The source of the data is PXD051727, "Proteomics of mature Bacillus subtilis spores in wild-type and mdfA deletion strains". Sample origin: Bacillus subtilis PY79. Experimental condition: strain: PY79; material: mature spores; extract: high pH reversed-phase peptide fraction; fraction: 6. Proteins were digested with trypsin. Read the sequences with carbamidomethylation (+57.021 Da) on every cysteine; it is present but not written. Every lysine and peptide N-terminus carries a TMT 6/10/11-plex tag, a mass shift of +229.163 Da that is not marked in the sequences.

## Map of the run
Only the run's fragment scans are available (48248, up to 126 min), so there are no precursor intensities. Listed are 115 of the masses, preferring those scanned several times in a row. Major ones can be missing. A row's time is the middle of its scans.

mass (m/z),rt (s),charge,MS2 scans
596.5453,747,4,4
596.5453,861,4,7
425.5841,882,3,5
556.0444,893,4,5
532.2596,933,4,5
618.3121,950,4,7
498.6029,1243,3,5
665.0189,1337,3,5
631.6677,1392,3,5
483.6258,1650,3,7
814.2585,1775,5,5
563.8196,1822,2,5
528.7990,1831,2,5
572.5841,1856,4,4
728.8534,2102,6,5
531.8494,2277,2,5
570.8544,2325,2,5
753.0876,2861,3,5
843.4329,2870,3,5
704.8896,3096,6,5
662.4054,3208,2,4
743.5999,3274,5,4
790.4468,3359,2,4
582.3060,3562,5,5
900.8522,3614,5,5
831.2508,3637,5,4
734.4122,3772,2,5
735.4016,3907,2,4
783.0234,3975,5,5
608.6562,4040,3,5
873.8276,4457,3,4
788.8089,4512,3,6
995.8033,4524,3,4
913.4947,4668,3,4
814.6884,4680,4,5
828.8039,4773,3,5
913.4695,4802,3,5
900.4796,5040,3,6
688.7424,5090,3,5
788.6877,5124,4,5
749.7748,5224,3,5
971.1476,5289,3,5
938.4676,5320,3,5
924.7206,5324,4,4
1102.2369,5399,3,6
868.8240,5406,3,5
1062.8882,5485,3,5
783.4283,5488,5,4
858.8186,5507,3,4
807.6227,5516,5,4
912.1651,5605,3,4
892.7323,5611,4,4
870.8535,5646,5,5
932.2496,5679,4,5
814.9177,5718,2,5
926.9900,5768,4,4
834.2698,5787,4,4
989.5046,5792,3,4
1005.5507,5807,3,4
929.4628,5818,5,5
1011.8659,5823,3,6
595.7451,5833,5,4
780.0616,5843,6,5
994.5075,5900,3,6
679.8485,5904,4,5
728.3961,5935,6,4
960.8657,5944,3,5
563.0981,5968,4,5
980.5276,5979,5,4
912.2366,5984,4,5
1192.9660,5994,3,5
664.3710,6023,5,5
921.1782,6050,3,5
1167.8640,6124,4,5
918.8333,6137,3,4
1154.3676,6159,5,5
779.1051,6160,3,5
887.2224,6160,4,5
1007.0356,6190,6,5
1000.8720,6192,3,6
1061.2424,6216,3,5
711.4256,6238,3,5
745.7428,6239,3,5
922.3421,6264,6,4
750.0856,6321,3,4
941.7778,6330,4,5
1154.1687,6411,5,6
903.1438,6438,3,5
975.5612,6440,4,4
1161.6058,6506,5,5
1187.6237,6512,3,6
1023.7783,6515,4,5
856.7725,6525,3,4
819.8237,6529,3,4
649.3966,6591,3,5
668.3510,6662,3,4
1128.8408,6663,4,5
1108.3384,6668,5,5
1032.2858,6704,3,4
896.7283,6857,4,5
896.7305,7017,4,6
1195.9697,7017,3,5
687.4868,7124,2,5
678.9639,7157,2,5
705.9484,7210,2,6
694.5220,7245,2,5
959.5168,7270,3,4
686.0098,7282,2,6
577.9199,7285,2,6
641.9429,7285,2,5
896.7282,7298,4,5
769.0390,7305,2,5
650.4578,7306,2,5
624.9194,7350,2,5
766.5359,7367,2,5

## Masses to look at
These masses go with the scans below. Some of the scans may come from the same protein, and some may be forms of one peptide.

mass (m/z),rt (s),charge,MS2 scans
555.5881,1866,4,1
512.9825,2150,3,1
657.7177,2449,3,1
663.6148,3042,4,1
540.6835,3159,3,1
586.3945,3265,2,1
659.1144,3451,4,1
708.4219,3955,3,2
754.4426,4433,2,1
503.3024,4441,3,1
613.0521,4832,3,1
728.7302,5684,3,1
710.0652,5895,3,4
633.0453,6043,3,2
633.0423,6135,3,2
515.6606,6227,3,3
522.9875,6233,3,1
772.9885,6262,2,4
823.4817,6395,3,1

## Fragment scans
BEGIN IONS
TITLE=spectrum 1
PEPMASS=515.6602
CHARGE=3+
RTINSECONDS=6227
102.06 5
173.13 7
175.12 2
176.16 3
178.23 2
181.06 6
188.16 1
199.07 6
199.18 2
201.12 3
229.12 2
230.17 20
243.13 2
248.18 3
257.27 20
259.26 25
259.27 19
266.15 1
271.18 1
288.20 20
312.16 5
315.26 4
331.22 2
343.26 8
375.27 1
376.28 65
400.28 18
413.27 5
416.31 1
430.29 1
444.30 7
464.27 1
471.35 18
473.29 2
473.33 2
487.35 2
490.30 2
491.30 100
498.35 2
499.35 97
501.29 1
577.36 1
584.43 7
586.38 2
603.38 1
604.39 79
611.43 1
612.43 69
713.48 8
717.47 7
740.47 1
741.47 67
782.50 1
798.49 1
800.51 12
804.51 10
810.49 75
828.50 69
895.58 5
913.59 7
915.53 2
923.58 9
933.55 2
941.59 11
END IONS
Annotated peaks:
m/z 376.28: y1
m/z 491.30: y2
m/z 604.39: y3
m/z 717.47: y4
m/z 804.51: y5
m/z 933.55: y6
m/z 343.26: b1
m/z 400.28: b2
m/z 499.35: b3
m/z 612.43: b4
m/z 741.47: b5
m/z 828.50: b6
m/z 941.59: b7
m/z 473.29: y2-18
m/z 586.38: y3-18
m/z 915.53: y6-18
m/z 810.49: b6-18
m/z 923.58: b7-18
m/z 315.26: a1
m/z 471.35: a3
m/z 584.43: a4
m/z 713.48: a5
m/z 800.51: a6
m/z 913.59: a7
m/z 173.13: internal-SL-28
m/z 201.12: internal-SL
m/z 229.12: internal-LD
m/z 243.13: internal-IE
m/z 102.06: immonium E
m/z 230.17: intact tag
Call: IGVIESLLDK [confident, 99%]
From: Phosphoglycerate kinase (pgk, P40924)

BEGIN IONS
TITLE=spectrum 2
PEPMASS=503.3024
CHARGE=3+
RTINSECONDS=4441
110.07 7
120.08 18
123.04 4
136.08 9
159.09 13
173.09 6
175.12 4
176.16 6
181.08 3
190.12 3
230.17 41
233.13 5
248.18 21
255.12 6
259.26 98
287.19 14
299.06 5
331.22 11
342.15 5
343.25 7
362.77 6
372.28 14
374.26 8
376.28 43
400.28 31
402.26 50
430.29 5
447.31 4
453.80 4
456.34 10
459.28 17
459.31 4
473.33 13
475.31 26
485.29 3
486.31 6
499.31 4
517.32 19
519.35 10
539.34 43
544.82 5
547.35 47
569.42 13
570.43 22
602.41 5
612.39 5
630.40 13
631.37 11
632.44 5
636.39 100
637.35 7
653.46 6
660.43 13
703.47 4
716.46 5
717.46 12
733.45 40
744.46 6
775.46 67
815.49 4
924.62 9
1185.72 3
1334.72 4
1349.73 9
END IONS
Annotated peaks:
m/z 376.28: y1
m/z 539.34: y2
m/z 636.39: y3
m/z 733.45: y4
m/z 287.19: b1
m/z 400.28: b2
m/z 547.35: b3
m/z 660.43: b4
m/z 775.46: b5
m/z 372.28: a2
m/z 519.35: a3
m/z 632.44: a4
m/z 120.08: immonium F
m/z 136.08: immonium Y
m/z 230.17: intact tag
Call: GIFLDPPYK [confident, 99%]
From: Putative rRNA methyltransferase YlbH (ylbH, O34331)

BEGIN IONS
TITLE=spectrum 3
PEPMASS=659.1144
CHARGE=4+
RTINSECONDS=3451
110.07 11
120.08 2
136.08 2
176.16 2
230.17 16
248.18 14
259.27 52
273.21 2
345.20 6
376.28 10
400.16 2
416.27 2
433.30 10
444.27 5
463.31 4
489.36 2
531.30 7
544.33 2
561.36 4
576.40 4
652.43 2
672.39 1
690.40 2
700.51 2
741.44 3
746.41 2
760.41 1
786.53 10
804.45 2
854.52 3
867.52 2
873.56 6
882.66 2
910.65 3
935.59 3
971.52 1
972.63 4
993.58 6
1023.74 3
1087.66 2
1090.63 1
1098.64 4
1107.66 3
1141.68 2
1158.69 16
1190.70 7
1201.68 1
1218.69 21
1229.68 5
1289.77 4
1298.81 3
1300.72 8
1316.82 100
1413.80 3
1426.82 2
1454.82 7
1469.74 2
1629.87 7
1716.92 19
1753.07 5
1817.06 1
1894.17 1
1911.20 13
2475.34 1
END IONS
Annotated peaks:
m/z 376.28: y1
m/z 489.36: y2
m/z 652.43: y3
m/z 867.52: y5
m/z 1098.64: b5
m/z 1229.68: b6
m/z 1300.72: b7
m/z 1413.80: b8
m/z 1629.87: b10
m/z 1201.68: a6
m/z 110.07: immonium H
m/z 136.08: immonium Y
m/z 230.17: intact tag
Call: KGYQYMAITDHSQYLK [probable, 90%]
From: DNA polymerase/3'-5' exonuclease PolX (polX, P94544)
Probable co-eluting peptide: DVSPLLSK/2 at m/z 658.91, with b2 444.27, y2 463.31, b3 531.30, y3 576.40, b5 741.44, y5 786.53, b6 854.52, y6 873.56, y7 972.63

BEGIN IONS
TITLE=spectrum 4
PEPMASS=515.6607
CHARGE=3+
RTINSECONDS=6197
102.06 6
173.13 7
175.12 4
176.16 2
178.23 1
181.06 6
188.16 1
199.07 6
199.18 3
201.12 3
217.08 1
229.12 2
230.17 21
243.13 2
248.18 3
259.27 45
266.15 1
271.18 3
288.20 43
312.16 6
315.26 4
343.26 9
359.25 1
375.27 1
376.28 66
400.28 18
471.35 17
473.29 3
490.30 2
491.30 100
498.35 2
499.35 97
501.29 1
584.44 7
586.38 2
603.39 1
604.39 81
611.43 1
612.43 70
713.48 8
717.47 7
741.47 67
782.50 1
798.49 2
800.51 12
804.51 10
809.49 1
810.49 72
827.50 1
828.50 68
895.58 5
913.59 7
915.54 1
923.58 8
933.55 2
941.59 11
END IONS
Same precursor as scan 1. Recurring here: that scan's b6, b7, y1, y2, y3, y4, y5 and y6.
Annotated peaks:
m/z 376.28: y1
m/z 491.30: y2
m/z 604.39: y3
m/z 717.47: y4
m/z 804.51: y5
m/z 933.55: y6
m/z 343.26: b1
m/z 400.28: b2
m/z 499.35: b3
m/z 612.43: b4
m/z 741.47: b5
m/z 828.50: b6
m/z 941.59: b7
m/z 359.25: y1-17
m/z 473.29: y2-18
m/z 586.38: y3-18
m/z 915.54: y6-18
m/z 810.49: b6-18
m/z 923.58: b7-18
m/z 315.26: a1
m/z 471.35: a3
m/z 584.44: a4
m/z 713.48: a5
m/z 800.51: a6
m/z 913.59: a7
m/z 173.13: internal-SL-28
m/z 199.07: internal-ES-18
m/z 201.12: internal-SL
m/z 217.08: internal-ES
m/z 229.12: internal-LD
m/z 243.13: internal-IE
m/z 102.06: immonium E
m/z 230.17: intact tag
Call: IGVIESLLDK [confident, 99%]
From: Phosphoglycerate kinase (pgk, P40924)

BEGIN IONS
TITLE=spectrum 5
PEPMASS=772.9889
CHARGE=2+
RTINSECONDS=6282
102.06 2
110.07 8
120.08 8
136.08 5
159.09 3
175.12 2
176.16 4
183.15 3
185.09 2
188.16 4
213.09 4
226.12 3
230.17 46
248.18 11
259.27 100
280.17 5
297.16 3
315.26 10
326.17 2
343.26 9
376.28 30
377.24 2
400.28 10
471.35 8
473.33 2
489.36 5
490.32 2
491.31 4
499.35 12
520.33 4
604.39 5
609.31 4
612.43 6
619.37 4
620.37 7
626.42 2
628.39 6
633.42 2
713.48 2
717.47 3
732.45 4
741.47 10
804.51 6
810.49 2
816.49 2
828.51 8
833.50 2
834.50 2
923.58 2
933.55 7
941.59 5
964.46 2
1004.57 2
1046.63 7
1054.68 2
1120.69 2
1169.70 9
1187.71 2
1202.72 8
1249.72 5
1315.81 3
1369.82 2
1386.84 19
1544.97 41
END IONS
The same neutral mass as scan 4, at another charge. Recurring here: that scan's b6, b7, y1, y2, y3, y4, y5 and y6.
Annotated peaks:
m/z 376.28: y1
m/z 491.31: y2
m/z 604.39: y3
m/z 717.47: y4
m/z 804.51: y5
m/z 933.55: y6
m/z 1046.63: y7
m/z 1202.72: y9
m/z 343.26: b1
m/z 400.28: b2
m/z 499.35: b3
m/z 612.43: b4
m/z 741.47: b5
m/z 828.51: b6
m/z 941.59: b7
m/z 1054.68: b8
m/z 1169.70: b9
m/z 810.49: b6-18
m/z 923.58: b7-18
m/z 315.26: a1
m/z 471.35: a3
m/z 713.48: a5
m/z 1544.97: p
m/z 102.06: immonium E
m/z 230.17: intact tag
Call: IGVIESLLDK [confident, 99%]
From: Phosphoglycerate kinase (pgk, P40924)

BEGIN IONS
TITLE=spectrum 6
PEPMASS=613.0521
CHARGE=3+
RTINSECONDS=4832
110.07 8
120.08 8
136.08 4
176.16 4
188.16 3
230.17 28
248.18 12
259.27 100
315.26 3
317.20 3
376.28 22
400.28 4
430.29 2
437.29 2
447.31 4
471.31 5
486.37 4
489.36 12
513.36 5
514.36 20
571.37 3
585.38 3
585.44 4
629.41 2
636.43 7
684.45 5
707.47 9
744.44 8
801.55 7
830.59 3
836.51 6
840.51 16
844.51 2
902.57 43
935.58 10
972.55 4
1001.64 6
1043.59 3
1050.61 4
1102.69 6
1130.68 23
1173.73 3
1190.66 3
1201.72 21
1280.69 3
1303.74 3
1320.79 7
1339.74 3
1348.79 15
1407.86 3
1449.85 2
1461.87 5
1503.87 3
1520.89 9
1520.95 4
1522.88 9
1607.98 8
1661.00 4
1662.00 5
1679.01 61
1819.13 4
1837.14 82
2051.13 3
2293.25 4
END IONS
Annotated peaks:
m/z 376.28: y1
m/z 489.36: y2
m/z 636.43: y3
m/z 707.47: y4
m/z 836.51: y5
m/z 935.58: y6
m/z 1050.61: y7
m/z 1407.86: y8
m/z 1520.95: y9
m/z 317.20: b1
m/z 430.29: b2
m/z 902.57: b4
m/z 1001.64: b5
m/z 1130.68: b6
m/z 1201.72: b7
m/z 1348.79: b8
m/z 1461.87: b9
m/z 1102.69: a6
m/z 1173.73: a7
m/z 1320.79: a8
m/z 1837.14: p
m/z 120.08: immonium F
m/z 230.17: intact tag
Call: SLKDVEAFLK [confident, 99%]
From: DNA polymerase/3'-5' exonuclease PolX (polX, P94544)

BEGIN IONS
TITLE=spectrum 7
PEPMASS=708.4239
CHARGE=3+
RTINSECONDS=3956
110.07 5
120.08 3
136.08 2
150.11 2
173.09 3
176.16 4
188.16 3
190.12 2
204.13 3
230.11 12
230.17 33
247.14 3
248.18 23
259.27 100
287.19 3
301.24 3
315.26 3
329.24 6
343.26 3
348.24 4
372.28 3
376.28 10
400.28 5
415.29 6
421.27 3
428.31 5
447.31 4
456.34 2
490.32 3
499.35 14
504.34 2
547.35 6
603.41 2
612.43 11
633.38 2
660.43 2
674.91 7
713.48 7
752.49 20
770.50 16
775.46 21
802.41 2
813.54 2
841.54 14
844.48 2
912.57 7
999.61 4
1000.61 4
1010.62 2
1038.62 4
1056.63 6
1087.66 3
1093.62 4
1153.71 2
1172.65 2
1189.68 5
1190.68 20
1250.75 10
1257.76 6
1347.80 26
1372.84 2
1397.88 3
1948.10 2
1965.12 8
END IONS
Annotated peaks:
m/z 376.28: y1
m/z 504.34: y2
m/z 633.38: y3
m/z 1153.71: y5
m/z 1250.75: y6
m/z 1347.80: y7
m/z 287.19: b1
m/z 400.28: b2
m/z 547.35: b3
m/z 660.43: b4
m/z 775.46: b5
m/z 372.28: a2
m/z 120.08: immonium F
m/z 136.08: immonium Y
m/z 230.17: intact tag
Call: GIFLDPPYKEQK at M+1 [confident, 99%]
From: Putative rRNA methyltransferase YlbH (ylbH, O34331)

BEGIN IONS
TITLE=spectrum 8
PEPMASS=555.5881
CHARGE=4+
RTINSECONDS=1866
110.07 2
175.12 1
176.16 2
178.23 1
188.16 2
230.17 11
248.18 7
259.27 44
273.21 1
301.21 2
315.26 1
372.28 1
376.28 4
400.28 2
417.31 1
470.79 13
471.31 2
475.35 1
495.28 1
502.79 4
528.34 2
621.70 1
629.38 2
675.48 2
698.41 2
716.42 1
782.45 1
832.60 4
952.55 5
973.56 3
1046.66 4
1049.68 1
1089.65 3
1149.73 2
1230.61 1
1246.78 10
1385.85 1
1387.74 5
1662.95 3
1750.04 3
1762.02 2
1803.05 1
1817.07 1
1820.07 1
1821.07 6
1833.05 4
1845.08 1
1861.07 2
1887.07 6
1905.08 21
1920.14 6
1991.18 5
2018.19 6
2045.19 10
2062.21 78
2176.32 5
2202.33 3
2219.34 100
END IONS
Annotated peaks:
m/z 376.28: y1
m/z 475.35: y2
m/z 832.60: y3
m/z 1149.73: y6
m/z 1246.78: y7
m/z 1820.07: y13
m/z 301.21: b1
m/z 400.28: b2
m/z 471.31: b3
m/z 528.34: b4
m/z 629.38: b5
m/z 716.42: b6
m/z 973.56: b8
m/z 1387.74: b12
m/z 1385.85: y8-17
m/z 1803.05: y13-17
m/z 698.41: b6-18
m/z 273.21: a1
m/z 372.28: a2
m/z 2219.34: p
m/z 230.17: intact tag
Call: AVAGTSTRPTTDKVK [probable, 90%]
From: Putative rRNA methyltransferase YlbH (ylbH, O34331)

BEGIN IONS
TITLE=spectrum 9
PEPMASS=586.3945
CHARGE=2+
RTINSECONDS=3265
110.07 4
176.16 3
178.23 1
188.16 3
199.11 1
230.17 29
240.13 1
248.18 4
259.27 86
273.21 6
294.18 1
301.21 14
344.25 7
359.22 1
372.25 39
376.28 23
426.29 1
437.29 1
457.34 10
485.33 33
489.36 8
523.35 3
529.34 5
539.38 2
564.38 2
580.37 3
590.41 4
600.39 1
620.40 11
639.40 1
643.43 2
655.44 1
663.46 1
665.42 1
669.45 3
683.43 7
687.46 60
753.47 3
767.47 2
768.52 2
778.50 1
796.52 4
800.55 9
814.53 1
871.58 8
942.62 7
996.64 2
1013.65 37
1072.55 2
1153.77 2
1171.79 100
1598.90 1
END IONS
Annotated peaks:
m/z 376.28: y1
m/z 489.36: y2
m/z 590.41: y3
m/z 687.46: y4
m/z 800.55: y5
m/z 871.58: y6
m/z 301.21: b1
m/z 372.25: b2
m/z 485.33: b3
m/z 683.43: b5
m/z 796.52: b6
m/z 669.45: y4-18
m/z 665.42: b5-18
m/z 778.50: b6-18
m/z 273.21: a1
m/z 344.25: a2
m/z 457.34: a3
m/z 655.44: a5
m/z 768.52: a6
m/z 1171.79: p
m/z 199.11: internal-PT
m/z 230.17: intact tag
Call: AALPTIK [confident, 99%]
From: Phosphoglycerate kinase (pgk, P40924)

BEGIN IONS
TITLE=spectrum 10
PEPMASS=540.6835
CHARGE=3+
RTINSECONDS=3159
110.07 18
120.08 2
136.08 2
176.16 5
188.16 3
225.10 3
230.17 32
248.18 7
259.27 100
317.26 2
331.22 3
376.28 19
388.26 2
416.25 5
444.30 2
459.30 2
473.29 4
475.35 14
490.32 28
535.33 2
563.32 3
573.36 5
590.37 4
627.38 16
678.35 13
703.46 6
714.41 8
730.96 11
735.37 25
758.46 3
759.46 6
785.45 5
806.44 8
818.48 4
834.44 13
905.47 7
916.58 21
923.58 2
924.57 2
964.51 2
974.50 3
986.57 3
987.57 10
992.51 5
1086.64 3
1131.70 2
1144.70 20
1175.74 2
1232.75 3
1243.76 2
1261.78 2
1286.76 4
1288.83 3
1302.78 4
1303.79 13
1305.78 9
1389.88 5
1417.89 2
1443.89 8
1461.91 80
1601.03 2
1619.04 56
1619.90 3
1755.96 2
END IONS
Annotated peaks:
m/z 376.28: y1
m/z 475.35: y2
m/z 590.37: y3
m/z 703.46: y4
m/z 818.48: y5
m/z 1175.74: y6
m/z 1288.83: y7
m/z 331.22: b1
m/z 444.30: b2
m/z 916.58: b4
m/z 1144.70: b6
m/z 1243.76: b7
m/z 1619.04: p
m/z 230.17: intact tag
Call: TLKDIDVK at M+1 [confident, 99%]
From: Phosphoglycerate kinase (pgk, P40924)

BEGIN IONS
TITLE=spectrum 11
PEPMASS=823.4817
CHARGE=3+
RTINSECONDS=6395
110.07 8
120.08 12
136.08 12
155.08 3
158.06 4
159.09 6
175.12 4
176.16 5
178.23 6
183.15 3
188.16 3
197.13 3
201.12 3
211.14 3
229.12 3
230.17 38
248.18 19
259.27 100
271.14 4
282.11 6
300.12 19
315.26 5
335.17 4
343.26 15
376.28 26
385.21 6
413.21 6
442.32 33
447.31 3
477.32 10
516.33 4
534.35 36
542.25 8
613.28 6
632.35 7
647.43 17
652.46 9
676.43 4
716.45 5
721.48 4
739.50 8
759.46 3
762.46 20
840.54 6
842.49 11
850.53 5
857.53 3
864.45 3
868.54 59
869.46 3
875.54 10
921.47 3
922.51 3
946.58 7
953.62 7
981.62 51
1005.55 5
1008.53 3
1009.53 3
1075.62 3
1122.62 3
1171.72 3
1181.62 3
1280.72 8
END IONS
Annotated peaks:
m/z 376.28: y1
m/z 477.32: y2
m/z 534.35: y3
m/z 647.43: y4
m/z 762.46: y5
m/z 875.54: y6
m/z 946.58: y7
m/z 1075.62: y8
m/z 343.26: b1
m/z 442.32: b2
m/z 652.46: b4
m/z 739.50: b5
m/z 868.54: b6
m/z 981.62: b7
m/z 516.33: y3-18
m/z 857.53: y6-18
m/z 1005.55: y17-17^2
m/z 721.48: b5-18
m/z 850.53: b6-18
m/z 315.26: a1
m/z 840.54: a6
m/z 953.62: a7
m/z 183.15: internal-PI-28
m/z 197.13: internal-VP
m/z 201.12: internal-IS
m/z 211.14: internal-PI
m/z 229.12: internal-DL
m/z 282.11: internal-PSD-18
m/z 300.12: internal-PSD
m/z 413.21: internal-IPSD
m/z 542.25: internal-PSDLE
m/z 613.28: internal-PSDLEA
m/z 230.17: intact tag
Call: IVPISEIPSDLEAIDIGTK [confident, 99%]
From: Phosphoglycerate kinase (pgk, P40924)

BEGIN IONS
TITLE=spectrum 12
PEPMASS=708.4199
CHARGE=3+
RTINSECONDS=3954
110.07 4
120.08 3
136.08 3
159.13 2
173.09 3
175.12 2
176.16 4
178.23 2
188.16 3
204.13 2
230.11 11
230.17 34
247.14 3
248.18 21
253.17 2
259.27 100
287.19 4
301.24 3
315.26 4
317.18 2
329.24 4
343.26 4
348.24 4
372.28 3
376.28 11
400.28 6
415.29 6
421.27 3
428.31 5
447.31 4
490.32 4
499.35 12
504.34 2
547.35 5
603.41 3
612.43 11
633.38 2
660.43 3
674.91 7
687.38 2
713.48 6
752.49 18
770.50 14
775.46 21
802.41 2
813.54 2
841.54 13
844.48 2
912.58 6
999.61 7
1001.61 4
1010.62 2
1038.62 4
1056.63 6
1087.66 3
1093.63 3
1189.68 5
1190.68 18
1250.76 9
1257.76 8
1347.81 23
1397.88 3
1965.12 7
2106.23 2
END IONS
Annotated peaks:
m/z 376.28: y1
m/z 504.34: y2
m/z 633.38: y3
m/z 1250.76: y6
m/z 1347.81: y7
m/z 287.19: b1
m/z 400.28: b2
m/z 547.35: b3
m/z 660.43: b4
m/z 775.46: b5
m/z 372.28: a2
m/z 120.08: immonium F
m/z 136.08: immonium Y
m/z 230.17: intact tag
Call: GIFLDPPYKEQK at M+1 [confident, 99%]
From: Putative rRNA methyltransferase YlbH (ylbH, O34331)

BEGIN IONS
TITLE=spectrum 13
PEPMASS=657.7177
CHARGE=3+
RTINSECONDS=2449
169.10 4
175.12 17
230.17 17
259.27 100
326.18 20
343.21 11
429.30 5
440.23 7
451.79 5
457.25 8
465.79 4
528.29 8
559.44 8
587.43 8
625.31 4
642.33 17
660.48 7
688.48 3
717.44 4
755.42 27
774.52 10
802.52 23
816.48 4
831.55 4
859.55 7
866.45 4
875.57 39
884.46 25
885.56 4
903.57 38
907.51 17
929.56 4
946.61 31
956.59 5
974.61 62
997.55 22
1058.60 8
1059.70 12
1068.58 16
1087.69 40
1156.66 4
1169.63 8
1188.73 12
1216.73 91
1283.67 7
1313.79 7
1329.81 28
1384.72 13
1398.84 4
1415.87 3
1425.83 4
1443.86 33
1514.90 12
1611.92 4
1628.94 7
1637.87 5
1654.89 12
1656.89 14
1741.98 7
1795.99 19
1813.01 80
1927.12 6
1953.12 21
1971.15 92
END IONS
Annotated peaks:
m/z 175.12: y1
m/z 343.21: y3
m/z 457.25: y4
m/z 528.29: y5
m/z 642.33: y6
m/z 755.42: y7
m/z 884.46: y8
m/z 997.55: y9
m/z 1068.58: y10
m/z 1169.63: y11
m/z 1283.67: y12
m/z 1384.72: y13
m/z 587.43: b1
m/z 688.48: b2
m/z 802.52: b3
m/z 903.57: b4
m/z 974.61: b5
m/z 1087.69: b6
m/z 1216.73: b7
m/z 1329.81: b8
m/z 1443.86: b9
m/z 1514.90: b10
m/z 1628.94: b11
m/z 326.18: y3-17
m/z 440.23: y4-17
m/z 625.31: y6-17
m/z 866.45: y8-18
m/z 885.56: b4-18
m/z 956.59: b5-18
m/z 1611.92: b11-17
m/z 559.44: a1
m/z 660.48: a2
m/z 774.52: a3
m/z 875.57: a4
m/z 946.61: a5
m/z 1059.70: a6
m/z 1188.73: a7
m/z 1415.87: a9
m/z 1971.15: p
m/z 169.10: internal-PA
m/z 230.17: intact tag
Call: KTNTALELNANPAR [confident, 99%]
From: DNA polymerase/3'-5' exonuclease PolX (polX, P94544)

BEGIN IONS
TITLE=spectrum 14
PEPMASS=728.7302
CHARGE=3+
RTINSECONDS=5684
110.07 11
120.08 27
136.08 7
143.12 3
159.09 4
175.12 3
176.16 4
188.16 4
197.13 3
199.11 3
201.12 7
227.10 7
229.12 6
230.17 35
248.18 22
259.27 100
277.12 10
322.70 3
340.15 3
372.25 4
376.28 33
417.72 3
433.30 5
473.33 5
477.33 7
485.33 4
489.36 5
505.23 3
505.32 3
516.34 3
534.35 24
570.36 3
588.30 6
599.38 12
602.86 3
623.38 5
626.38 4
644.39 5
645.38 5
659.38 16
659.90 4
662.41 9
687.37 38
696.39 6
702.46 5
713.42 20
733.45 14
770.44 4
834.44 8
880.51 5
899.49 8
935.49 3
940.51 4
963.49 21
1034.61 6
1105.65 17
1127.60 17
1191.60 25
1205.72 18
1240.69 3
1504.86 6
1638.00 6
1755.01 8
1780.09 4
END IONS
Annotated peaks:
m/z 376.28: y1
m/z 477.33: y2
m/z 534.35: y3
m/z 662.41: y4
m/z 733.45: y5
m/z 880.51: y6
m/z 588.30: b4
m/z 687.37: b5
m/z 834.44: b6
m/z 963.49: b7
m/z 1191.60: b9
m/z 516.34: y3-18
m/z 644.39: y4-18
m/z 645.38: y4-17
m/z 322.70: y4-18^2
m/z 623.38: b5-64
m/z 770.44: b6-64
m/z 899.49: b7-64
m/z 1127.60: b9-64
m/z 1240.69: b10-64
m/z 659.38: a5
m/z 935.49: a7
m/z 505.23: internal-FEID
m/z 120.08: immonium F
m/z 230.17: intact tag
Call: GPM[Oxidation]GVFEIDLFAQGTK [confident, 98%]
From: Phosphoglycerate kinase (pgk, P40924)

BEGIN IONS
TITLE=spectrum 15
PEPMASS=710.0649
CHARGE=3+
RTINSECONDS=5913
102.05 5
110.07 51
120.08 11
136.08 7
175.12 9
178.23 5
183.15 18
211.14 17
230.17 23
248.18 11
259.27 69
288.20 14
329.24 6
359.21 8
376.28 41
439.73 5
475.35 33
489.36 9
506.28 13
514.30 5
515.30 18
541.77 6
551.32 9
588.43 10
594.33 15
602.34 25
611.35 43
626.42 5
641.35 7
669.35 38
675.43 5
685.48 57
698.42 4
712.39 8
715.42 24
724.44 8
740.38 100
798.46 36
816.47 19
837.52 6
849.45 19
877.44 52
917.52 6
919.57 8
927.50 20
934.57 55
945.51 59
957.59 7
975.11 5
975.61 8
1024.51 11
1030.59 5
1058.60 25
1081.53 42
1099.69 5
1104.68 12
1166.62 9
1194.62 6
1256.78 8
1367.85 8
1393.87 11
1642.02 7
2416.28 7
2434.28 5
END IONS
Annotated peaks:
m/z 175.12: y1
m/z 288.20: y2
m/z 514.30: y4
m/z 611.35: y5
m/z 724.44: y6
m/z 837.52: y7
m/z 934.57: y8
m/z 1104.68: y10
m/z 359.21: b1
m/z 506.28: b2
m/z 669.35: b3
m/z 740.38: b4
m/z 877.44: b5
m/z 1024.51: b6
m/z 1081.53: b7
m/z 1194.62: b8
m/z 594.33: y5-17
m/z 641.35: a3
m/z 712.39: a4
m/z 849.45: a5
m/z 1166.62: a8
m/z 183.15: internal-LP-28
m/z 211.14: internal-LP
m/z 102.05: immonium E
m/z 110.07: immonium H
m/z 120.08: immonium F
m/z 136.08: immonium Y
m/z 230.17: intact tag
Call: EFYAHFGLPLIPPEIR [confident, 99%]
From: DNA polymerase/3'-5' exonuclease PolX (polX, P94544)

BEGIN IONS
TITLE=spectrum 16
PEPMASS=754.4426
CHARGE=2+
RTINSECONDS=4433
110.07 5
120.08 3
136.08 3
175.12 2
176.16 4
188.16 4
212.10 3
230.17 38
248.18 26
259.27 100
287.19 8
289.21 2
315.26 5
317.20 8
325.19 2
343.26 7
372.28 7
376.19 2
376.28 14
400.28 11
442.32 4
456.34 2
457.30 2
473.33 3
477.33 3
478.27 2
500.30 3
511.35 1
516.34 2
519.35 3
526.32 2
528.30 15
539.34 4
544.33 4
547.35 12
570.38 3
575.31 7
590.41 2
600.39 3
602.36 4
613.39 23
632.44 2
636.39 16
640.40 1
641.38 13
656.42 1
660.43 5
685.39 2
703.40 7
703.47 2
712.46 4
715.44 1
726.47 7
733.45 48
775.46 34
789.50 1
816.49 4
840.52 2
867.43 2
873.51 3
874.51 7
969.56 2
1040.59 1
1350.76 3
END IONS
The same neutral mass as scan 2, at another charge and at about the same time. Recurring here: scan 2's b2, b3, b4, b5, y1, y2, y3 and y4.
Annotated peaks:
m/z 376.28: y1
m/z 539.34: y2
m/z 636.39: y3
m/z 733.45: y4
m/z 287.19: b1
m/z 400.28: b2
m/z 547.35: b3
m/z 660.43: b4
m/z 775.46: b5
m/z 969.56: b7
m/z 715.44: y4-18
m/z 602.36: y8-18^2
m/z 372.28: a2
m/z 519.35: a3
m/z 632.44: a4
m/z 376.19: internal-FLD
m/z 120.08: immonium F
m/z 136.08: immonium Y
m/z 230.17: intact tag
Call: GIFLDPPYK [probable, 90%]
From: Putative rRNA methyltransferase YlbH (ylbH, O34331)

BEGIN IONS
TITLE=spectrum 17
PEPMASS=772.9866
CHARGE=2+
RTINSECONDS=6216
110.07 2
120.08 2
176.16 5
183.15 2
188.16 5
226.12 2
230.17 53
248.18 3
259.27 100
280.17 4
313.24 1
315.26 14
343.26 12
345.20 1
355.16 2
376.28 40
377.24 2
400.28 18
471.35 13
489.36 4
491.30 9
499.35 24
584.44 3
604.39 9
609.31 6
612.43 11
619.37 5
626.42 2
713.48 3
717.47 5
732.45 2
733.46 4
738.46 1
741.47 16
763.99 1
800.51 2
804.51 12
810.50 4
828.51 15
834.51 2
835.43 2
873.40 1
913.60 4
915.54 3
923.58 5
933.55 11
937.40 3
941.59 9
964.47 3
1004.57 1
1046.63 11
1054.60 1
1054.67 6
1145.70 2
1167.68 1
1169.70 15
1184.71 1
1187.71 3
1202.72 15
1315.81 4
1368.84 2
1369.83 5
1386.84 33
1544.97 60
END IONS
The same neutral mass as scan 1, at another charge and at about the same time. Recurring here: that scan's b6, b7, y1, y2, y3, y4, y5 and y6.
Annotated peaks:
m/z 376.28: y1
m/z 491.30: y2
m/z 604.39: y3
m/z 717.47: y4
m/z 804.51: y5
m/z 933.55: y6
m/z 1046.63: y7
m/z 1145.70: y8
m/z 1202.72: y9
m/z 343.26: b1
m/z 400.28: b2
m/z 499.35: b3
m/z 612.43: b4
m/z 741.47: b5
m/z 828.51: b6
m/z 941.59: b7
m/z 1054.67: b8
m/z 1169.70: b9
m/z 915.54: y6-18
m/z 1184.71: y9-18
m/z 810.50: b6-18
m/z 923.58: b7-18
m/z 315.26: a1
m/z 471.35: a3
m/z 584.44: a4
m/z 713.48: a5
m/z 800.51: a6
m/z 913.60: a7
m/z 763.99: p-18^2
m/z 1544.97: p
m/z 230.17: intact tag
Call: IGVIESLLDK [confident, 99%]
From: Phosphoglycerate kinase (pgk, P40924)

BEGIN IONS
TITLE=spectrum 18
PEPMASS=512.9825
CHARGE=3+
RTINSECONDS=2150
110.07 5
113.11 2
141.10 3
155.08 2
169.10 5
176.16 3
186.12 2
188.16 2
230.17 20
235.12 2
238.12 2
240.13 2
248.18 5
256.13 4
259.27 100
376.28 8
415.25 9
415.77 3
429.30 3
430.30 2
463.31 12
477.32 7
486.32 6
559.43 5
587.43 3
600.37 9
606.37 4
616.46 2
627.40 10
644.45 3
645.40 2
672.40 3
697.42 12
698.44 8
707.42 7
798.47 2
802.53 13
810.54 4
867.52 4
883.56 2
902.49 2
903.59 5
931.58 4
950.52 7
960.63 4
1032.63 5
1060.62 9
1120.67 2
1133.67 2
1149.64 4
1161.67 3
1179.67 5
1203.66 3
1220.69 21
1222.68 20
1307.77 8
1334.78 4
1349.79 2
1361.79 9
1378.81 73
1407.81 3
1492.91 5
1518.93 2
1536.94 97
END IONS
Annotated peaks:
m/z 376.28: y1
m/z 477.32: y2
m/z 606.37: y3
m/z 707.42: y4
m/z 950.52: y6
m/z 587.43: b1
m/z 644.45: b2
m/z 415.77: b3^2
m/z 931.58: b4
m/z 1060.62: b5
m/z 1161.67: b6
m/z 559.43: a1
m/z 616.46: a2
m/z 802.53: a3
m/z 903.59: a4
m/z 1032.63: a5
m/z 1133.67: a6
m/z 1536.94: p
m/z 230.17: intact tag
Call: KGWTETK [probable, 90%]
From: DNA polymerase/3'-5' exonuclease PolX (polX, P94544)

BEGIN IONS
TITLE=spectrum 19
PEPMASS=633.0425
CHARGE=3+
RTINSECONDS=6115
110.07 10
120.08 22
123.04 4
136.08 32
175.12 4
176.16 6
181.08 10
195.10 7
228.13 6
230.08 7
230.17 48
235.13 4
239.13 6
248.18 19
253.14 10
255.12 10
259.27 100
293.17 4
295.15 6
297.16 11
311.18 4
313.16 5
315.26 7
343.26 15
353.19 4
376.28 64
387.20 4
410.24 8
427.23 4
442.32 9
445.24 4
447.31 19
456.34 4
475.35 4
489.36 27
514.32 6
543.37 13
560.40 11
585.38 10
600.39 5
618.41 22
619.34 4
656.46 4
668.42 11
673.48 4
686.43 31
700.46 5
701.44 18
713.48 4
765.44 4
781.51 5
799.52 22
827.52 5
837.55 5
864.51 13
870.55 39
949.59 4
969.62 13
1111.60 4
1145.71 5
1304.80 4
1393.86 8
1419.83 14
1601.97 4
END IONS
Annotated peaks:
m/z 376.28: y1
m/z 489.36: y2
m/z 618.41: y3
m/z 765.44: y4
m/z 343.26: b1
m/z 456.34: b2
m/z 585.38: b3
m/z 686.43: b4
m/z 799.52: b5
m/z 870.55: b6
m/z 969.62: b7
m/z 600.39: y3-18
m/z 701.44: y4-64
m/z 864.51: y5-64
m/z 668.42: b4-18
m/z 781.51: b5-18
m/z 315.26: a1
m/z 136.08: immonium Y
m/z 230.17: intact tag
Call: LLETIAVYM[Oxidation]ELK [confident, 99%]
From: DNA polymerase/3'-5' exonuclease PolX (polX, P94544)
Probable co-eluting peptide: IVTIGGGSSYTPELVEGFIK/4 at m/z 632.11, with b2 442.32, b3 543.37, b4 656.46, b5 713.48, b7 827.52

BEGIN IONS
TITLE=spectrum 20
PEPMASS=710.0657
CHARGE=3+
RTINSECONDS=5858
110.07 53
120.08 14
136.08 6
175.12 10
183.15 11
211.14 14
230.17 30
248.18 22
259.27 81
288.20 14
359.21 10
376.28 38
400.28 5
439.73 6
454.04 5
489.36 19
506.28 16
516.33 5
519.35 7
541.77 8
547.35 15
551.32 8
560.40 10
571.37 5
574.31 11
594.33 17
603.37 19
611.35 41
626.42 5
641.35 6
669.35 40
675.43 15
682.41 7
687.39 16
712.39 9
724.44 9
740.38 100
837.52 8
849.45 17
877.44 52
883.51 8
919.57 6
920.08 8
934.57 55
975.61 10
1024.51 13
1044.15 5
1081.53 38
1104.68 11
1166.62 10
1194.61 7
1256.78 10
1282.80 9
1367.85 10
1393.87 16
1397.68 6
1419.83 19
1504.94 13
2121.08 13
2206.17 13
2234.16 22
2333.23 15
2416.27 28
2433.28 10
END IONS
The same precursor as scan 15. Shared peaks include scan 15's b8, y1, y2, y5, y6, y7, y8 and y10.
Annotated peaks:
m/z 175.12: y1
m/z 288.20: y2
m/z 611.35: y5
m/z 724.44: y6
m/z 837.52: y7
m/z 934.57: y8
m/z 1104.68: y10
m/z 359.21: b1
m/z 506.28: b2
m/z 669.35: b3
m/z 740.38: b4
m/z 877.44: b5
m/z 1024.51: b6
m/z 1081.53: b7
m/z 1194.61: b8
m/z 594.33: y5-17
m/z 641.35: a3
m/z 712.39: a4
m/z 849.45: a5
m/z 1166.62: a8
m/z 183.15: internal-LP-28
m/z 211.14: internal-LP
m/z 110.07: immonium H
m/z 120.08: immonium F
m/z 136.08: immonium Y
m/z 230.17: intact tag
Call: EFYAHFGLPLIPPEIR [confident, 99%]
From: DNA polymerase/3'-5' exonuclease PolX (polX, P94544)

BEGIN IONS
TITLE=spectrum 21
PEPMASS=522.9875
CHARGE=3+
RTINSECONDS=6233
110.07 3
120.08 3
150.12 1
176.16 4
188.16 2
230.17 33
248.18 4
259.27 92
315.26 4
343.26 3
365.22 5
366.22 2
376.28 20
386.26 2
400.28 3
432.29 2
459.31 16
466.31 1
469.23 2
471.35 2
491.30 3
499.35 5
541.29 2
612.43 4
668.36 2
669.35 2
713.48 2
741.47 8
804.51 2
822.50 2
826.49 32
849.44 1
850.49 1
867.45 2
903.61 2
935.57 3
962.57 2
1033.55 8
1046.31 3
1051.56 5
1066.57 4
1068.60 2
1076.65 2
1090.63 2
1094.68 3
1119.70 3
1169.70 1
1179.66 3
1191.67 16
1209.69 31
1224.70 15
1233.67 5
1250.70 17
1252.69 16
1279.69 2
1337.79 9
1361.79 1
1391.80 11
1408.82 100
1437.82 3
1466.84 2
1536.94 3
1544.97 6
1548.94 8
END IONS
Annotated peaks:
m/z 376.28: y1
m/z 491.30: y2
m/z 804.51: y5
m/z 1224.70: y9
m/z 343.26: b1
m/z 400.28: b2
m/z 499.35: b3
m/z 612.43: b4
m/z 850.49: b6
m/z 1076.65: b8
m/z 315.26: a1
m/z 471.35: a3
m/z 822.50: a6
m/z 230.17: intact tag
Call: IGVIESLLDK + a sodium ion in place of a proton (+21.982 Da) (site open) [possible, 40%]
From: Phosphoglycerate kinase (pgk, P40924), if the peptide is right

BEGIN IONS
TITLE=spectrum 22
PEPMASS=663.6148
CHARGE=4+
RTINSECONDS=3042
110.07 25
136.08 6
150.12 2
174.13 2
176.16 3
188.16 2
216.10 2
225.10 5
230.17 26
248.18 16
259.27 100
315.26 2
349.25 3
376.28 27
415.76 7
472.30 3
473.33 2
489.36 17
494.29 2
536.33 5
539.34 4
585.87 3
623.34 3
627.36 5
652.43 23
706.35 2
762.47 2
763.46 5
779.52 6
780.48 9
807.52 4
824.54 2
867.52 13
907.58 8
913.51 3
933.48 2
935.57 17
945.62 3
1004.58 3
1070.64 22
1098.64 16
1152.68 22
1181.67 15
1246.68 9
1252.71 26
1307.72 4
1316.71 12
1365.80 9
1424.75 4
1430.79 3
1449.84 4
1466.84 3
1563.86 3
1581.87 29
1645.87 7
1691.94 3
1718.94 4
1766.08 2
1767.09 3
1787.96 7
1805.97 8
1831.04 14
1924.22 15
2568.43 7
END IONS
Annotated peaks:
m/z 376.28: y1
m/z 489.36: y2
m/z 652.43: y3
m/z 780.48: y4
m/z 867.52: y5
m/z 1004.58: y6
m/z 807.52: b3
m/z 935.57: b4
m/z 1098.64: b5
m/z 623.34: b6^2
m/z 1316.71: b7
m/z 1645.87: b10
m/z 762.47: y4-18
m/z 763.46: y4-17
m/z 1181.67: b6-64
m/z 1252.71: b7-64
m/z 1365.80: b8-64
m/z 1466.84: b9-64
m/z 1581.87: b10-64
m/z 1718.94: b11-64
m/z 1805.97: b12-64
m/z 779.52: a3
m/z 907.58: a4
m/z 1070.64: a5
m/z 110.07: immonium H
m/z 136.08: immonium Y
m/z 230.17: intact tag
Call: KGYQYM[Oxidation]AITDHSQYLK at M+2 [confident, 99%]
From: DNA polymerase/3'-5' exonuclease PolX (polX, P94544)

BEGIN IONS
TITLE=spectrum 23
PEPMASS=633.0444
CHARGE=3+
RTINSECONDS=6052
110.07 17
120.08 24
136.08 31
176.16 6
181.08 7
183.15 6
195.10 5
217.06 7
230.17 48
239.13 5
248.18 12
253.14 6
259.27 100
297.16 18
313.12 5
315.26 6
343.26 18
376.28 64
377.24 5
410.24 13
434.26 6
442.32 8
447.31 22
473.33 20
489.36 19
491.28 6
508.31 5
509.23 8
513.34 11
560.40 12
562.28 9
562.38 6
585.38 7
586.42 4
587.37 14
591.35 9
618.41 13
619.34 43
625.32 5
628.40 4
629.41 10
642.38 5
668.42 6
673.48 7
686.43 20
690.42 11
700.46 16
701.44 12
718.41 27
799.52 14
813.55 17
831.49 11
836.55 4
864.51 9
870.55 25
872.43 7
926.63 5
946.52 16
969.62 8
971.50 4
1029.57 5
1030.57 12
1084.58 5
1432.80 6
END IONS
The same precursor as scan 19. Recurring here: that scan's b3, b4, b5, b6, b7, y1, y2 and y3.
Annotated peaks:
m/z 376.28: y1
m/z 489.36: y2
m/z 618.41: y3
m/z 343.26: b1
m/z 585.38: b3
m/z 686.43: b4
m/z 799.52: b5
m/z 870.55: b6
m/z 969.62: b7
m/z 701.44: y4-64
m/z 864.51: y5-64
m/z 668.42: b4-18
m/z 315.26: a1
m/z 136.08: immonium Y
m/z 230.17: intact tag
Call: LLETIAVYM[Oxidation]ELK [confident, 99%]
From: DNA polymerase/3'-5' exonuclease PolX (polX, P94544)

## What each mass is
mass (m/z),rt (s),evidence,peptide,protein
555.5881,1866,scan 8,AVAGTSTRPTTDKVK,ylbH
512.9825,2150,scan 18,KGWTETK,polX
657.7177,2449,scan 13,KTNTALELNANPAR,polX
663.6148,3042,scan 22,KGYQYM[Oxidation]AITDHSQYLK at M+2,polX
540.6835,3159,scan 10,TLKDIDVK at M+1,pgk
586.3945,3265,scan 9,AALPTIK,pgk
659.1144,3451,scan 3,KGYQYMAITDHSQYLK,polX
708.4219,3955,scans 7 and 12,GIFLDPPYKEQK at M+1,ylbH
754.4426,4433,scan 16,GIFLDPPYK,ylbH
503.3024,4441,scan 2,GIFLDPPYK,ylbH
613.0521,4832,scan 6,SLKDVEAFLK,polX
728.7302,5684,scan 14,GPM[Oxidation]GVFEIDLFAQGTK,pgk
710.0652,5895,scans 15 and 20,EFYAHFGLPLIPPEIR,polX
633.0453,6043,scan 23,LLETIAVYM[Oxidation]ELK,polX
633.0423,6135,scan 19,LLETIAVYM[Oxidation]ELK,polX
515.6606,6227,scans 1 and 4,IGVIESLLDK,pgk
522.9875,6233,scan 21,"IGVIESLLDK plus a sodium ion in place of a proton (+21.982 Da), site not determined (only a guess)","pgk, if the peptide is right"
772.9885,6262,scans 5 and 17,IGVIESLLDK,pgk
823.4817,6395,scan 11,IVPISEIPSDLEAIDIGTK,pgk

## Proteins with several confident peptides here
- Scans 1, 4, 5, 9, 10, 11, 14 and 17: 5 peptides of Phosphoglycerate kinase (pgk, P40924). These scans cover residues 5-12, 39-45, 202-211, 280-298 and 317-332 of its 394 residues. Scan 21 may belong here too.
- Scans 2, 7, 8, 12 and 16: 3 peptides of Putative rRNA methyltransferase YlbH (ylbH, O34331). These scans cover residues 15-29 and 116-127 of its 184 residues.
- Scans 3, 6, 13, 15, 18, 19, 20, 22 and 23: 6 peptides of DNA polymerase/3'-5' exonuclease PolX (polX, P94544). These scans cover residues 9-20, 298-313, 361-376, 490-503, 545-551 and 558-567 of its 570 residues.